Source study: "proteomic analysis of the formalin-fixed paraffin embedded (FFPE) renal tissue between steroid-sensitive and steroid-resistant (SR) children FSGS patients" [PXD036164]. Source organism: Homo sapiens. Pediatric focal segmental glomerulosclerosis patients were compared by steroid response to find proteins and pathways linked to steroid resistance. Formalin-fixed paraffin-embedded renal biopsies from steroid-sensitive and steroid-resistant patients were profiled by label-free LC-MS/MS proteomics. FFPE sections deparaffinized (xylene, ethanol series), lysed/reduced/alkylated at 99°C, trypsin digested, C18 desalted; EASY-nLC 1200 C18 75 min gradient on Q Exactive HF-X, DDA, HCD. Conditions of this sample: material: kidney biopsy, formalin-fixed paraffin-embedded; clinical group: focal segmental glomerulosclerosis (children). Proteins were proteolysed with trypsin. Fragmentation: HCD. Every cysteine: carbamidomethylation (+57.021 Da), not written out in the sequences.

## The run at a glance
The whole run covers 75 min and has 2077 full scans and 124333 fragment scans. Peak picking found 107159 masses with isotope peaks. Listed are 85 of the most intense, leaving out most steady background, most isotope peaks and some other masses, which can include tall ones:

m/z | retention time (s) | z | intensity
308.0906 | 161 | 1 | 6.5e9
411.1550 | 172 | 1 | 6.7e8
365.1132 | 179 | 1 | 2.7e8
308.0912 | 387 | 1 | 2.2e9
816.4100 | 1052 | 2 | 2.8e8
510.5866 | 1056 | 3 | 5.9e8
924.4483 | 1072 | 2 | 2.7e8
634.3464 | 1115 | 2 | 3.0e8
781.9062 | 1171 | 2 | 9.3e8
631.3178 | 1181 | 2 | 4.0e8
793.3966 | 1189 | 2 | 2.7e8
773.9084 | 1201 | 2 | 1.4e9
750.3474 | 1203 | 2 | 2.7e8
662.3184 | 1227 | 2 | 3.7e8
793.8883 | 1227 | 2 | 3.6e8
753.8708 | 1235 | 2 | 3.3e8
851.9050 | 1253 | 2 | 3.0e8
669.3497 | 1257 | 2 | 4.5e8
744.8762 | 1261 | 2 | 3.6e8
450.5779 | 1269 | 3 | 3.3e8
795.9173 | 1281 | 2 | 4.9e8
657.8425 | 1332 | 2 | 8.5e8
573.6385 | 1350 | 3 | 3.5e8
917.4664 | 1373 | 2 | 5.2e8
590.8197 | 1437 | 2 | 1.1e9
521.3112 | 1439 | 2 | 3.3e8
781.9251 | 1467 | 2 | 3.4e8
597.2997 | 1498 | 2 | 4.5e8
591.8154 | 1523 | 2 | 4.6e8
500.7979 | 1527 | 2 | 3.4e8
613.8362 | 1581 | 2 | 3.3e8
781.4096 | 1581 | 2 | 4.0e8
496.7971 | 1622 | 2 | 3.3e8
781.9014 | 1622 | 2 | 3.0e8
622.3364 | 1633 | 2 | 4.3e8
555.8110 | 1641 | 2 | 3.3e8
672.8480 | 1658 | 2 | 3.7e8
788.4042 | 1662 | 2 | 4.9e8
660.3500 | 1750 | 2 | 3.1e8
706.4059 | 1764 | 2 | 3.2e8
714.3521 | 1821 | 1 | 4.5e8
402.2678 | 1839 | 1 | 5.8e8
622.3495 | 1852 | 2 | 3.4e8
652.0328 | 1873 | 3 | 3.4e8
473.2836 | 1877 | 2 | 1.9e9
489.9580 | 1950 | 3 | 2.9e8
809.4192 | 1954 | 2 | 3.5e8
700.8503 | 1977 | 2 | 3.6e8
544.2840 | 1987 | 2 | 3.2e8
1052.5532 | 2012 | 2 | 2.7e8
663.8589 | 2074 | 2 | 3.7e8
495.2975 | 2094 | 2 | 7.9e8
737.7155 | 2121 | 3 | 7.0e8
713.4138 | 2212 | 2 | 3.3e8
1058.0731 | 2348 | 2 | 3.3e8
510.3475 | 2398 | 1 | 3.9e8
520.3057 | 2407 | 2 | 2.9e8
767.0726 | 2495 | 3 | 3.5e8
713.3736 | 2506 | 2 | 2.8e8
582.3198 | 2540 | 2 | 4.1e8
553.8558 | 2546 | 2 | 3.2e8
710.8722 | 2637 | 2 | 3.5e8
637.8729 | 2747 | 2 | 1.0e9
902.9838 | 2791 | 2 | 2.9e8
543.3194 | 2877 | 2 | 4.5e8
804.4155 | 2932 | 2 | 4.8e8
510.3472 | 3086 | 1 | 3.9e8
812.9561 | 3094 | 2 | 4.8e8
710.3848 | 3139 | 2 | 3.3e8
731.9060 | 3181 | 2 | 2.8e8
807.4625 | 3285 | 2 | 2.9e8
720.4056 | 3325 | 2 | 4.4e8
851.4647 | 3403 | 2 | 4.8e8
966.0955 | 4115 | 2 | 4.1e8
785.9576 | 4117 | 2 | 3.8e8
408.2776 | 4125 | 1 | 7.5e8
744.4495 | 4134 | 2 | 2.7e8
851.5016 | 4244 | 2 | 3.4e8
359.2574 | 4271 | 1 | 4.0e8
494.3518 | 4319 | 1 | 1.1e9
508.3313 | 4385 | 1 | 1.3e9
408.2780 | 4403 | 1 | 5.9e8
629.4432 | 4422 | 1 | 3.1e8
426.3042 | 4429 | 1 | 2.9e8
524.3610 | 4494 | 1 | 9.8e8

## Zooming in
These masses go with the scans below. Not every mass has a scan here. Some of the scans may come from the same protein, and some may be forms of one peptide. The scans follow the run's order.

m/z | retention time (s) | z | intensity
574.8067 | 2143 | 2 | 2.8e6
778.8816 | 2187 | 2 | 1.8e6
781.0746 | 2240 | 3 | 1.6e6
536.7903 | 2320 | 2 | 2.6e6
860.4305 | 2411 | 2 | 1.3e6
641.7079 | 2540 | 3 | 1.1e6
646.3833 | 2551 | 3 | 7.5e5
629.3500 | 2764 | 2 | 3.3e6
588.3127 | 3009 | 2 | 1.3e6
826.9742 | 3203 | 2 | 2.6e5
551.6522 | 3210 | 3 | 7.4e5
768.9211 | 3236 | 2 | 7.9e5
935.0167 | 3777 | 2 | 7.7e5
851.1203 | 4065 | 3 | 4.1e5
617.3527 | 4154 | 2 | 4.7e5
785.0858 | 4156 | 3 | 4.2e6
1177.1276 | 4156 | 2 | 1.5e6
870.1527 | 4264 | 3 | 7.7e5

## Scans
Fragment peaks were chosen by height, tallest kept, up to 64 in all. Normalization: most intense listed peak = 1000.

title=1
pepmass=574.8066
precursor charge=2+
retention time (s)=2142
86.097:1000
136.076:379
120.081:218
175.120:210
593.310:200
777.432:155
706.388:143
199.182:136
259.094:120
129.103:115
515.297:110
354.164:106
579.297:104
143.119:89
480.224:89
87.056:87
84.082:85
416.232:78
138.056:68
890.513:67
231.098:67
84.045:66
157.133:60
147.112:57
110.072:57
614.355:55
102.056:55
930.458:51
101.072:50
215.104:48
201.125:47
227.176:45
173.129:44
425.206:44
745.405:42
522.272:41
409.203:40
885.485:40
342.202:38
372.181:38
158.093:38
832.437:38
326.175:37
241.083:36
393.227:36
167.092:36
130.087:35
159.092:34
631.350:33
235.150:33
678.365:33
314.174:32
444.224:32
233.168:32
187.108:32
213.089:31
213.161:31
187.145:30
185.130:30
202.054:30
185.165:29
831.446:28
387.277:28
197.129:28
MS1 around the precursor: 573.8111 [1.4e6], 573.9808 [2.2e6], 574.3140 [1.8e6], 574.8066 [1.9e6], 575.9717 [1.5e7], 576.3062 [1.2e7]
Suggested sequence: EQ[Deamidated]LAIAEFAR [99%]
Labelled peaks: 84.045: Imm-E-H2O; 86.097: Imm-L/I; 102.056: a1; 120.081: Imm-F; 157.133: internal LA-CO; 158.093: y1-NH3; 175.120: y1; 185.130: internal LA; 231.098: a2; 241.083: b2-H2O; 259.094: b2; 314.174: internal Q[Deamidated]LA; 354.164: b3-H2O; 372.181: b3; 393.227: y3; 425.206: b4-H2O; 522.272: y4; 593.310: y5; 706.388: y6; 777.432: y7; 890.513: y8

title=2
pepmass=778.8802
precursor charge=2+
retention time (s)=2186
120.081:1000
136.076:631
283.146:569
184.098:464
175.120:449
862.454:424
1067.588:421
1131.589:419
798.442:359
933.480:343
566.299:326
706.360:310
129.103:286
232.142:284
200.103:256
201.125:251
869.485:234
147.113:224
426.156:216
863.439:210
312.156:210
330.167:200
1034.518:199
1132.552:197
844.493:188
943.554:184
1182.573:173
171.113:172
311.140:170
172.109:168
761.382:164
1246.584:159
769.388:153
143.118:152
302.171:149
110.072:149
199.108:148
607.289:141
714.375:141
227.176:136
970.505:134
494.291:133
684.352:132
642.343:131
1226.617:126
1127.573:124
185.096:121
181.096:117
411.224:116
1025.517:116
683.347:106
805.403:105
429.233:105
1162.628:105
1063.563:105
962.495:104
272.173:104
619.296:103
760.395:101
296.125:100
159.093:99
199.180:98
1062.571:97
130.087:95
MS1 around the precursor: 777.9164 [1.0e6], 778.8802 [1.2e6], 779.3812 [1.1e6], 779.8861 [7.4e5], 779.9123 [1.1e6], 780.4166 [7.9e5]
Suggested sequence: FYDPTAGVVM[Oxidation]LDGR [99%]
Labelled peaks: 120.081: Imm-F; 136.076: Imm-Y; 175.120: y1; 232.142: y2; 283.146: a2; 311.140: b2; 566.299: y11++; 607.289: y5; 706.360: y6; 862.454: y8; 869.485: y9-CH4SO; 933.480: y9; 1067.588: y11-CH4SO; 1131.589: y11

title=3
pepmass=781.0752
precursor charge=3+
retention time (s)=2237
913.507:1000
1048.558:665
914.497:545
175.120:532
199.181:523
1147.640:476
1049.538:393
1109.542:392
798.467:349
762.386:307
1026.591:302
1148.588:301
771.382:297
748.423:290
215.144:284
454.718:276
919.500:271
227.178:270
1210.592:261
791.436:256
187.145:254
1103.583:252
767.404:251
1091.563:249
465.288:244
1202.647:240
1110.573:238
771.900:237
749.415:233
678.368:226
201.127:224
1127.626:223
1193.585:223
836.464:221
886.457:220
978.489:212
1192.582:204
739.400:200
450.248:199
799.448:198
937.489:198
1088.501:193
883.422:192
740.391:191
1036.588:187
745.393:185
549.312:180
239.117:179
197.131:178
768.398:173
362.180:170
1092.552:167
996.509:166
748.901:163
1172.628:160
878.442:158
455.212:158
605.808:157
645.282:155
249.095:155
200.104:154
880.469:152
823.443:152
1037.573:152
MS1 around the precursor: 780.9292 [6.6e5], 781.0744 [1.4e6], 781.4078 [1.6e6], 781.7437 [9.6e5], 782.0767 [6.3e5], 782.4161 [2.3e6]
Suggested sequence: no peptide assigned

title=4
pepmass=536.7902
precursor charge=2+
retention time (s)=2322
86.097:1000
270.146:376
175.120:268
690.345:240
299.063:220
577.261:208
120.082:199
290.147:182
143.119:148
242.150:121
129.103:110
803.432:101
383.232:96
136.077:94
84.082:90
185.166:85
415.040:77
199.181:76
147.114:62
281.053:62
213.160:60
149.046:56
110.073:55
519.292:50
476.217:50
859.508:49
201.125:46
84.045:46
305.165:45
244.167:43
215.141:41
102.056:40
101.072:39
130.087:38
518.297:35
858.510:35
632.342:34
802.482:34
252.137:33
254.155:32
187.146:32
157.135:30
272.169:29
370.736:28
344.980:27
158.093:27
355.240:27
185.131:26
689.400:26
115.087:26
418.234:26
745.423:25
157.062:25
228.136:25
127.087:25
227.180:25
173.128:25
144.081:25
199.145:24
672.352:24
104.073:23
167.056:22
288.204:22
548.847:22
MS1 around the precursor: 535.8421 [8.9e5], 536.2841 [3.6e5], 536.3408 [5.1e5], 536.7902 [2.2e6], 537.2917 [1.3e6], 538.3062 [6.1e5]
Suggested sequence: [Formyl]-QLLLTADDR [90%]
Labelled peaks: 84.045: Imm-Q-NH3; 86.097: Imm-L/I; 101.072: Imm-Q; 157.062: b1; 158.093: y1-NH3; 175.120: y1; 187.146: internal LT-CO; 215.141: internal LT; 242.150: a2; 252.137: b2-H2O; 270.146: b2; 290.147: y2; 355.240: a3; 383.232: b3; 476.217: y4; 577.261: y5; 690.345: y6; 803.432: y7

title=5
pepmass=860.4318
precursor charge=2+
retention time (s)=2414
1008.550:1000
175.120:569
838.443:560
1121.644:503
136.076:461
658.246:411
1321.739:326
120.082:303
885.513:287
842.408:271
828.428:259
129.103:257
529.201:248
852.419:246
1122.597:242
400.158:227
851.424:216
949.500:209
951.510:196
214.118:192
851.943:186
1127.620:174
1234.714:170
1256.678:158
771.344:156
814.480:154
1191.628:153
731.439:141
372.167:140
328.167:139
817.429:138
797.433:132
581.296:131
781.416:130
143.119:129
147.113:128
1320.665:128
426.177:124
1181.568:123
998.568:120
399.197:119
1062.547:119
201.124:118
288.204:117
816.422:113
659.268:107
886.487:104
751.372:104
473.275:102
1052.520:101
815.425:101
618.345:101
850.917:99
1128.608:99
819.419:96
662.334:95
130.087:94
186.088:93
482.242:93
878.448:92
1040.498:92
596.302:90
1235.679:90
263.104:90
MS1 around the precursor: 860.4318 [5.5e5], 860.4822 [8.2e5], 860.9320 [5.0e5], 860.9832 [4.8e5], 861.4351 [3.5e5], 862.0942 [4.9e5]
Suggested sequence: [Formyl]-FSHEEIAM[Oxidation]ATVTALR [75%] / FS[Formyl]HEEIAM[Oxidation]ATVTALR [10%]
Positional isomers that this scan does not fully resolve.
Labelled peaks, taking the likeliest candidate: 120.082: Imm-F; 175.120: y1; 263.104: b2; 288.204: y2; 372.167: a3; 400.158: b3; 529.201: b4; 658.246: b5; 731.439: y7; 771.344: b6; 814.480: y8-CH4SO; 851.424: p-H2O++; 885.513: y9-CH4SO; 949.500: y9; 1191.628: y11; 1256.678: y12-CH4SO; 1320.665: y12

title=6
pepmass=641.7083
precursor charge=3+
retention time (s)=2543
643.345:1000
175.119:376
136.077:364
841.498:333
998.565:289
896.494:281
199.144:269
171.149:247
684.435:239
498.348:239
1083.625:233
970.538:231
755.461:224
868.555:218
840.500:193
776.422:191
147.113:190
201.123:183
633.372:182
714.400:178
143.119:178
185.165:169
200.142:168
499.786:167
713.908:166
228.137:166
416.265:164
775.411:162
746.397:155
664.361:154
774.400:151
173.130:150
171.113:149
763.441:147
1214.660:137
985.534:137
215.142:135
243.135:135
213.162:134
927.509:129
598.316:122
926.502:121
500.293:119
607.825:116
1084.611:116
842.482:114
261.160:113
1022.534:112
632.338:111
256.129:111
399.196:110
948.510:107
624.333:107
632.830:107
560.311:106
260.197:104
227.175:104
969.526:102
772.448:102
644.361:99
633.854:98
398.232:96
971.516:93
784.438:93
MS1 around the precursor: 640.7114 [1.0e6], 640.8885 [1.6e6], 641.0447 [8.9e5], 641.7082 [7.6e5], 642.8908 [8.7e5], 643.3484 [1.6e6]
Suggested sequence: LGVQVVITDPEKLDQIR [99%]
Labelled peaks: 143.119: a2; 171.113: b2; 175.119: y1; 398.232: b4; 416.265: y3; 499.786: y8++; 607.825: y10++; 644.361: y5; 664.361: y11++; 713.908: y12++; 763.441: y13++; 896.494: y16-H2O++; 998.565: y8; 1214.660: y10

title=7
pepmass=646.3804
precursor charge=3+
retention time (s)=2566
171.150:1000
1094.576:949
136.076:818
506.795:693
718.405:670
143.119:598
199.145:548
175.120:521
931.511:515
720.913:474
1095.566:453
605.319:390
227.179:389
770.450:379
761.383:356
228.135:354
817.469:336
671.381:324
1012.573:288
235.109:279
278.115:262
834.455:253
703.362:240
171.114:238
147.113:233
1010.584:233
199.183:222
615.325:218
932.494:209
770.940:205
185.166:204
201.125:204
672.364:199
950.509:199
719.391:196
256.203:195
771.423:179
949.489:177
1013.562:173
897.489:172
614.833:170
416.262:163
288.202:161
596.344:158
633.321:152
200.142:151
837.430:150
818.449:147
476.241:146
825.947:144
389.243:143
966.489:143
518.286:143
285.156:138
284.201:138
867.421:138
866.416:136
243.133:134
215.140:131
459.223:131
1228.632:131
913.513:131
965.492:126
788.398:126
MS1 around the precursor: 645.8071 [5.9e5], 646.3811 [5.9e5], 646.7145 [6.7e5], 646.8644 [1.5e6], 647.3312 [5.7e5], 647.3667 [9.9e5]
Against scan 6, the neutral mass is about 14.02 Da heavier. Shared peaks include scan 6's b2, y1 and y3. Moved by the same mass, divided by the ion's charge: scan 6's y8 to 1012.573, y8++ to 506.795, y10++ to 614.833, y11++ to 671.381, y12++ to 720.913.
Suggested sequence: LGVQVVITDPEK[Methyl]LDQIR [60%] / LGVQVVITDPE[Methyl]KLDQIR [15%] / LGVQVVITDPEKLD[Methyl]QIR [15%]
Positional isomers that this scan does not fully resolve.
Labelled peaks, taking the likeliest candidate: 143.119: a2; 171.114: b2; 175.120: y1; 285.156: internal GVQ; 288.202: y2; 416.262: y3; 506.795: y8++; 614.833: y10++; 671.381: y11++; 720.913: y12++; 770.450: y13++; 825.947: y14-NH3++; 834.455: y14++; 1012.573: y8; 1228.632: y10

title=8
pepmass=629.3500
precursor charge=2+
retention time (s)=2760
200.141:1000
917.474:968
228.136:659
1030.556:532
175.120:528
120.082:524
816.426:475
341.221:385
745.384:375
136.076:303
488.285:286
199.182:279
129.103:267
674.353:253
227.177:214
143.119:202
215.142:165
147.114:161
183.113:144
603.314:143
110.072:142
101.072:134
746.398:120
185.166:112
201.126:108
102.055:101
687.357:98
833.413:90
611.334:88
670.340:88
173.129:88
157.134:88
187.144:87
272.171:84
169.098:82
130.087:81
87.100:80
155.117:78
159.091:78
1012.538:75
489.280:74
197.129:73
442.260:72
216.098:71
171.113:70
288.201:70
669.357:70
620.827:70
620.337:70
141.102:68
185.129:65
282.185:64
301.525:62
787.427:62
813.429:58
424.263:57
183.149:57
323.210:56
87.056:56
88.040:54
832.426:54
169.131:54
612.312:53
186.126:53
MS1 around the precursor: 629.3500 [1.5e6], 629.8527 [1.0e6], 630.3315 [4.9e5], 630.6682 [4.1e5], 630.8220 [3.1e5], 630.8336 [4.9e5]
Suggested sequence: NLLTAAADAIER [99%]
Labelled peaks: 87.056: a1; 88.040: Imm-D; 102.055: Imm-E; 157.134: internal AI-CO; 175.120: y1; 185.129: internal AI; 187.144: internal LT-CO; 197.129: internal LT-H2O; 199.182: internal LL-CO; 200.141: a2; 215.142: internal LT; 227.177: internal LL; 228.136: b2; 323.210: b3-H2O; 341.221: b3; 488.285: y4; 603.314: y5; 620.337: p-H2O++; 620.827: p-NH3++; 674.353: y6; 745.384: y7; 816.426: y8; 917.474: y9; 1012.538: y10-H2O; 1030.556: y10

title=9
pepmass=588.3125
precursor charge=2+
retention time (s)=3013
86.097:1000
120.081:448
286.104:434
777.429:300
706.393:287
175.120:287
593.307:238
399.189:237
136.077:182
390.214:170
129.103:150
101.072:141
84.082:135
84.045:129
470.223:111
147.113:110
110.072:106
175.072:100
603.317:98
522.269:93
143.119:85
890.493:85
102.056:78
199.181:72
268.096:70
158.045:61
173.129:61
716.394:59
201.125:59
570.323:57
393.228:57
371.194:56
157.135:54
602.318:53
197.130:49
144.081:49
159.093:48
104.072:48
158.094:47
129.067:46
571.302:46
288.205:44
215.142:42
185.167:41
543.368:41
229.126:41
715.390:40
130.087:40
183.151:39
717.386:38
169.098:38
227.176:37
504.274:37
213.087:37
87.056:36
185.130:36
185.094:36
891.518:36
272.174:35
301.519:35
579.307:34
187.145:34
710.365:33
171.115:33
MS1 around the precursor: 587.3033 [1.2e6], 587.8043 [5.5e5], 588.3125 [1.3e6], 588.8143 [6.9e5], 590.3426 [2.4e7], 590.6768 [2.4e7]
Against scan 1, the neutral mass is about 27.01 Da heavier. The peaks in common include that scan's y1, y3, y4, y5, y6 and y7. Moved by the same mass: that scan's b2 to 286.104, b3 to 399.189.
Suggested sequence: [Formyl]-EQLAIAEFAR [90%]
Labelled peaks: 84.045: Imm-E-H2O; 86.097: Imm-L/I; 101.072: Imm-Q; 102.056: Imm-E; 120.081: Imm-F; 157.135: internal LA-CO; 158.045: b1; 158.094: y1-NH3; 175.120: y1; 185.130: internal LA; 229.126: y2-NH3; 268.096: b2-H2O; 286.104: b2; 371.194: a3; 393.228: y3; 399.189: b3; 470.223: b4; 522.269: y4; 579.307: p-H2O++; 593.307: y5; 706.393: y6; 777.429: y7

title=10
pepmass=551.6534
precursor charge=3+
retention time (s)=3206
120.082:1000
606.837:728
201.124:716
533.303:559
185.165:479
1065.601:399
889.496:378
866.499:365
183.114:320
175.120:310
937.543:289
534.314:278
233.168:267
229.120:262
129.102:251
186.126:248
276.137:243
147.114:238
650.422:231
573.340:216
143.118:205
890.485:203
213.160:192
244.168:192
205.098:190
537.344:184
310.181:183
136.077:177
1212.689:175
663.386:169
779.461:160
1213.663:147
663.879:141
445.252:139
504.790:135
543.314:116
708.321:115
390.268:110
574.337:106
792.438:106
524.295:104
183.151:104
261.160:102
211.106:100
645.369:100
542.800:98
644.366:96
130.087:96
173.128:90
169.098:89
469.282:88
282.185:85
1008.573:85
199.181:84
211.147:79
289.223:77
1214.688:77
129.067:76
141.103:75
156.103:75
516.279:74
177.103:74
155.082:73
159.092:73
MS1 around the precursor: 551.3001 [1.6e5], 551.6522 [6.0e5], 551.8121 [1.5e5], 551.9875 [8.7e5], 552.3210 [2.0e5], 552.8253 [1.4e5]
Suggested sequence: EVVIFGAASELFTK[Methyl]K [90%]
Labelled peaks: 120.082: Imm-F; 129.067: internal GA; 129.102: y1-H2O; 130.087: y1-NH3; 147.114: y1; 177.103: internal FG-CO; 185.165: internal VI-CO; 201.124: a2; 205.098: internal FG; 211.106: b2-H2O; 213.160: internal VI; 229.120: b2; 233.168: internal IF-CO; 244.168: internal TK[Methyl]; 261.160: internal IF; 276.137: internal FGA; 289.223: y2; 310.181: b3-H2O; 390.268: y3; 504.790: y9++; 524.295: y10-H2O++; 533.303: y10++; 537.344: y4; 606.837: y11++; 645.369: b6; 650.422: y5; 663.386: y12++; 779.461: y6; 866.499: y7; 937.543: y8; 1008.573: y9; 1065.601: y10

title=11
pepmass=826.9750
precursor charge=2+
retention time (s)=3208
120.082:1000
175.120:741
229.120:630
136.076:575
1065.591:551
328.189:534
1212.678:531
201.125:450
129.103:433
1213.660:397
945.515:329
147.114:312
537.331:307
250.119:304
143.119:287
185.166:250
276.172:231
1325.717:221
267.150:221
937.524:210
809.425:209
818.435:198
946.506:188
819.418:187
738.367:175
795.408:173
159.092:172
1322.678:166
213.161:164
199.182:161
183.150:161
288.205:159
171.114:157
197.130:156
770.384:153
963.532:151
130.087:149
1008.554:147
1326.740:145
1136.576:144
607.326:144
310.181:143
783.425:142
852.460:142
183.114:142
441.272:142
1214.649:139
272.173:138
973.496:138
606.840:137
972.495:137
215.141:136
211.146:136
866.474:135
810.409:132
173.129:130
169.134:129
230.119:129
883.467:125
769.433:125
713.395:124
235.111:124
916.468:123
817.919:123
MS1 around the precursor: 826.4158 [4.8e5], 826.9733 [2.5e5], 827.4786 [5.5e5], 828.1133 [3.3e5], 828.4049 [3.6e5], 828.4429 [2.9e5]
The same neutral mass as scan 10, at another charge and at about the same time. Recurring here: scan 10's b2, y1, y4, y8, y9, y10 and y11++.
Suggested sequence: EVVIFGAASELFTK[Methyl]K [80%]
Labelled peaks: 120.082: Imm-F; 129.103: y1-H2O; 130.087: y1-NH3; 147.114: y1; 201.125: a2; 229.120: b2; 310.181: b3-H2O; 328.189: b3; 441.272: b4; 537.331: y4; 606.840: y11++; 769.433: b8-H2O; 937.524: y8; 1008.554: y9; 1065.591: y10; 1212.678: y11

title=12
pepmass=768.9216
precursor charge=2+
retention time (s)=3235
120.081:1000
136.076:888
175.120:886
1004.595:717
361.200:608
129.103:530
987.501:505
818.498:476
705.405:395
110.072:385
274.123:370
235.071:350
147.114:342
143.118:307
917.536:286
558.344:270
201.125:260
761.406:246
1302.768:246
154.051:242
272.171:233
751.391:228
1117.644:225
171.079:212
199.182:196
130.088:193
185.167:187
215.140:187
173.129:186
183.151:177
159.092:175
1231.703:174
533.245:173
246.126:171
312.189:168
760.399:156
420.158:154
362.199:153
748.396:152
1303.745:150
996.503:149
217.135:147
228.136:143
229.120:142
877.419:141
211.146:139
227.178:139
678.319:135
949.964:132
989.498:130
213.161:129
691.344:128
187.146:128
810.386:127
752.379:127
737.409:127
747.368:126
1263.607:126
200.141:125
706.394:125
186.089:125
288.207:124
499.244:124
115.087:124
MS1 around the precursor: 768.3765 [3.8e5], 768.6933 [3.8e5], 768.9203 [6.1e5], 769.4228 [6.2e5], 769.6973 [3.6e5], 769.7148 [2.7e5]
Suggested sequence: SM[Oxidation]ANLSVLFGQVVR [99%]
Labelled peaks: 120.081: Imm-F; 171.079: b2-CH4SO; 175.120: y1; 235.071: b2; 420.158: b4; 533.245: b5; 558.344: y5; 705.405: y6; 760.399: p-NH3++; 818.498: y7; 1004.595: y9; 1231.703: y11; 1302.768: y12

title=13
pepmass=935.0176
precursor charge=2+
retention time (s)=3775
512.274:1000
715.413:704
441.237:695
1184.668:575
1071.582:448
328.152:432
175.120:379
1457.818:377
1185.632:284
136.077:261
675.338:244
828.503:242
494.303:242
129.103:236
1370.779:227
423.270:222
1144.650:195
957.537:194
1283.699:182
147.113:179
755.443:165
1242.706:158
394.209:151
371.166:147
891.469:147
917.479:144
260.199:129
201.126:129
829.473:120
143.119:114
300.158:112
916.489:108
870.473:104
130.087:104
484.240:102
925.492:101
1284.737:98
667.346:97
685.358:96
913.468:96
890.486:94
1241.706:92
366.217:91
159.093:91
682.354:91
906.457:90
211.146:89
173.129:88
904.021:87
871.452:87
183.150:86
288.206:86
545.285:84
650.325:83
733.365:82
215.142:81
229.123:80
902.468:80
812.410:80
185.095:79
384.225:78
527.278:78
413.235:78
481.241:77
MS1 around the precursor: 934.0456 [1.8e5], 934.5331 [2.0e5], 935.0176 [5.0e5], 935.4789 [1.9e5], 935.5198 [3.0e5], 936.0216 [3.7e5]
Suggested sequence: GGPSLSSVLNELPSAATLR [99%]
Labelled peaks: 175.120: y1; 288.206: y2; 394.209: b5-H2O; 481.241: b6-H2O; 527.278: y10-H2O++; 667.346: b8-H2O; 685.358: b8; 715.413: y7; 828.503: y8; 829.473: y16++; 957.537: y9; 1071.582: y10; 1184.668: y11; 1370.779: y13; 1457.818: y14

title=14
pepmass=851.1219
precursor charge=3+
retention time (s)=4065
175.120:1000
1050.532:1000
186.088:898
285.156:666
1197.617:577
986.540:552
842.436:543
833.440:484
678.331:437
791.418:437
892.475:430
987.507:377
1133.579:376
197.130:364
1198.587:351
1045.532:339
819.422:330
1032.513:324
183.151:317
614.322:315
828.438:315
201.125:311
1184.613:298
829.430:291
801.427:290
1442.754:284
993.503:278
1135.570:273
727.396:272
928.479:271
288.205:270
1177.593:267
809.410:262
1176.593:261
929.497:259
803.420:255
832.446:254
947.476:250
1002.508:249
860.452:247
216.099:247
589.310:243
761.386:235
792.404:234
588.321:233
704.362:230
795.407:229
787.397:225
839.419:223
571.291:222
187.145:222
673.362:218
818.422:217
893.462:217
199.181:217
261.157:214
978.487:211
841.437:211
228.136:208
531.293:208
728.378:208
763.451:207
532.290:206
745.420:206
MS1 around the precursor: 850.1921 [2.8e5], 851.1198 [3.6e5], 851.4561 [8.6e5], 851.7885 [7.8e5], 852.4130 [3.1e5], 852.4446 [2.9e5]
Suggested sequence: GQVVGFISQEPVLFGTTIM[Oxidation]ENIR [99%]
Labelled peaks: 175.120: y1; 186.088: b2; 285.156: b3; 288.205: y2; 531.293: y4; 571.291: b6-NH3; 588.321: b6; 678.331: y5; 791.418: y6; 809.410: y14-H2O++; 818.422: y14++; 892.475: y7; 986.540: y9-CH4SO; 993.503: y8; 1032.513: y9-H2O; 1045.532: b10; 1050.532: y9; 1197.617: y10

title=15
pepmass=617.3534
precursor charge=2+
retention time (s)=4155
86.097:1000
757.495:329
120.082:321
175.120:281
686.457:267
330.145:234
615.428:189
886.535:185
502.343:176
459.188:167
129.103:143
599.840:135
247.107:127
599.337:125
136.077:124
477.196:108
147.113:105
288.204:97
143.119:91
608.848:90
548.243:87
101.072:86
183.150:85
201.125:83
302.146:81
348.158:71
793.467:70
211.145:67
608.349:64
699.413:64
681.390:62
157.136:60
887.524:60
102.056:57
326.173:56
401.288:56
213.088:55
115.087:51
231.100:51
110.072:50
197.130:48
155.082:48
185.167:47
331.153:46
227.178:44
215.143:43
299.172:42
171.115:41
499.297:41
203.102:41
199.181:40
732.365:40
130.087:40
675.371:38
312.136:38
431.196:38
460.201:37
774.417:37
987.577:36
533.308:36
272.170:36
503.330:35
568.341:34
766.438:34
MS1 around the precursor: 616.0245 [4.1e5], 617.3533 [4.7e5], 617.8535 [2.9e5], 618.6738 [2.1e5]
Suggested sequence: [Formyl]-FATEAAITILR [85%]
Labelled peaks: 86.097: Imm-L/I; 102.056: Imm-E; 120.082: Imm-F; 175.120: y1; 199.181: internal IL-CO; 203.102: internal TE-CO; 213.088: internal TE-H2O; 227.178: internal IL; 231.100: internal TE; 247.107: b2; 288.204: y2; 330.145: b3-H2O; 348.158: b3; 401.288: y3; 459.188: b4-H2O; 477.196: b4; 502.343: y4; 548.243: b5; 608.349: p-H2O++; 608.848: p-H2O++ isotope; 615.428: y5; 686.457: y6; 732.365: b7; 757.495: y7; 886.535: y8; 987.577: y9

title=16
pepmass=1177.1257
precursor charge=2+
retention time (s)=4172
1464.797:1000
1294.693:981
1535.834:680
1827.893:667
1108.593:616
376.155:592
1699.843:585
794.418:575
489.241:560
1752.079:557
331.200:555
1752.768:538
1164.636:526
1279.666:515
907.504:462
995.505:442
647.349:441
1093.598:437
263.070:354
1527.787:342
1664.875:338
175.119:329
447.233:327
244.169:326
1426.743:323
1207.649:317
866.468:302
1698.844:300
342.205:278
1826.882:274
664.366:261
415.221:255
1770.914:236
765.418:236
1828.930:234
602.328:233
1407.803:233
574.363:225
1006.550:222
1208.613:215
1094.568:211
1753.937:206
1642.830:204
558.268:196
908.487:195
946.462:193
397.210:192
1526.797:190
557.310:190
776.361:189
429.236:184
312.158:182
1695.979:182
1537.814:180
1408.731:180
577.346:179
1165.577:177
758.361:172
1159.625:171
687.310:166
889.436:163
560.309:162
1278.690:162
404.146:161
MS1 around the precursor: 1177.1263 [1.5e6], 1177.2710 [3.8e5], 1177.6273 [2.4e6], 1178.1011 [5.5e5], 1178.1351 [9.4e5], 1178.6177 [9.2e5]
Suggested sequence: LIDM[Oxidation]LSEAGLSVIETTSFVSPK [99%]
Labelled peaks: 244.169: y2; 331.200: y3; 342.205: b3; 376.155: internal IDM[Oxidation]; 429.236: internal SVIE; 489.241: b4; 560.309: y5-NH3; 577.346: y5; 602.328: b5; 647.349: y6-NH3; 664.366: y6; 765.418: y7; 866.468: y8; 889.436: b8; 946.462: b9; 995.505: y9; 1108.593: y10; 1207.649: y11; 1294.693: y12; 1464.797: y14; 1535.834: y15; 1664.875: y16
Apparently also in the isolation window: VVDTLGAGDTFNASVIFSLSQGR, charge 2, m/z 1177.61; its peaks: 175.119: y1; 415.221: b4; 447.233: y4; 794.418: y7; 907.504: y8; 1164.636: y11; 1278.690: y12; 1526.797: y14; 1698.844: y16

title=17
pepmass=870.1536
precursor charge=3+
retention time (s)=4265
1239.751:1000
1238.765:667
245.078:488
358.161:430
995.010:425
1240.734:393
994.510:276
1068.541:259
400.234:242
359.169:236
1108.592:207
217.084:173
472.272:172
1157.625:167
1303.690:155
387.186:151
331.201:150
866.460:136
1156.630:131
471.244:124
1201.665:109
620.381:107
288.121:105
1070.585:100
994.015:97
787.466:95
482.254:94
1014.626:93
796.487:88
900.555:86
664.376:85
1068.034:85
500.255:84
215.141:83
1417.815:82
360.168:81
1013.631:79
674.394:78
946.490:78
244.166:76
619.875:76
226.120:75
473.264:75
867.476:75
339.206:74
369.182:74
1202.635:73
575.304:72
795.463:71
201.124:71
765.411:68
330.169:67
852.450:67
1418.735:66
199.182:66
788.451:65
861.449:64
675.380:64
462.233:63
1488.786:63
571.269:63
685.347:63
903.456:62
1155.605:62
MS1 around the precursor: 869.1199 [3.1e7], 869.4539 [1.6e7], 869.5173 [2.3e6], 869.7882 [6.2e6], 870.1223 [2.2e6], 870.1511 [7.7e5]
Suggested sequence: IK[Methyl]LIDM[Oxidation]LSEAGLSVIETTSFVSPK [25%] / IKLIDM[Oxidation]LSE[Methyl]AGLSVIETTSFVSPK [5%] / IKLID[Methyl]M[Oxidation]LSEAGLSVIETTSFVSPK [5%]
Positional isomers that this scan does not fully resolve.
Labelled peaks, taking the likeliest candidate: 244.166: y2; 331.201: y3; 664.376: y6; 765.411: y7; 866.460: y8; 1108.592: y10; 1201.665: b11

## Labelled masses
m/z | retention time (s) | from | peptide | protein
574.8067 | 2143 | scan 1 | EQ[Deamidated]LAIAEFAR | TCP1
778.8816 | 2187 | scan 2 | FYDPTAGVVM[Oxidation]LDGR | ABCB8
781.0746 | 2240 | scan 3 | no label | -
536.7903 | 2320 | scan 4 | [Formyl]-QLLLTADDR | ALDOA
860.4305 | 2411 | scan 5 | [Formyl]-FSHEEIAM[Oxidation]ATVTALR (site uncertain) | ALDOA
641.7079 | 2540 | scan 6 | LGVQVVITDPEKLDQIR | TCP1
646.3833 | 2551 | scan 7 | LGVQVVITDPEK[Methyl]LDQIR (site uncertain) | TCP1
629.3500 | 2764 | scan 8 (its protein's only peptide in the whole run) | NLLTAAADAIER | ABCD1 (rests on one peptide)
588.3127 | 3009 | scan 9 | [Formyl]-EQLAIAEFAR | TCP1
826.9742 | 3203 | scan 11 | EVVIFGAASELFTK[Methyl]K (uncertain) | HMGCL, if the peptide is right
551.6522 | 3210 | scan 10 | EVVIFGAASELFTK[Methyl]K | HMGCL
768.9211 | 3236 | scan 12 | SM[Oxidation]ANLSVLFGQVVR | ABCB8
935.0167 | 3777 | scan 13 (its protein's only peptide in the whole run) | GGPSLSSVLNELPSAATLR | TMC4 (rests on one peptide)
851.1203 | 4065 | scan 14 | GQVVGFISQEPVLFGTTIM[Oxidation]ENIR | ABCB8
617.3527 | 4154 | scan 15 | [Formyl]-FATEAAITILR | TCP1
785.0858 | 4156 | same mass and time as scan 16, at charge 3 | LIDM[Oxidation]LSEAGLSVIETTSFVSPK | HMGCL
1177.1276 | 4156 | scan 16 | LIDM[Oxidation]LSEAGLSVIETTSFVSPK | HMGCL
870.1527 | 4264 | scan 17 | IK[Methyl]LIDM[Oxidation]LSEAGLSVIETTSFVSPK (only a guess) | HMGCL, if the peptide is right

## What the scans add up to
- Scans 1, 6, 7, 9 and 15: 3 peptides of T-complex protein 1 subunit alpha (TCP1, P17987). These scans cover residues 248-264, 434-443 and 516-526 of its 556 residues.
- Scans 2, 12 and 14: 3 peptides of Mitochondrial potassium channel ATP-binding subunit (ABCB8, Q9NUT2). These scans cover residues 424-437, 523-536 and 548-570 of its 735 residues.
- Scans 4 and 5: 2 peptides of Fructose-bisphosphate aldolase A (ALDOA, P04075). These scans cover residues 61-69 and 244-258 of its 364 residues.
- Scans 10 and 16: 2 peptides of Hydroxymethylglutaryl-CoA lyase, mitochondrial (HMGCL, P35914). These scans cover residues 59-80 and 123-137 of its 325 residues. Scans 11 and 17 may belong here too.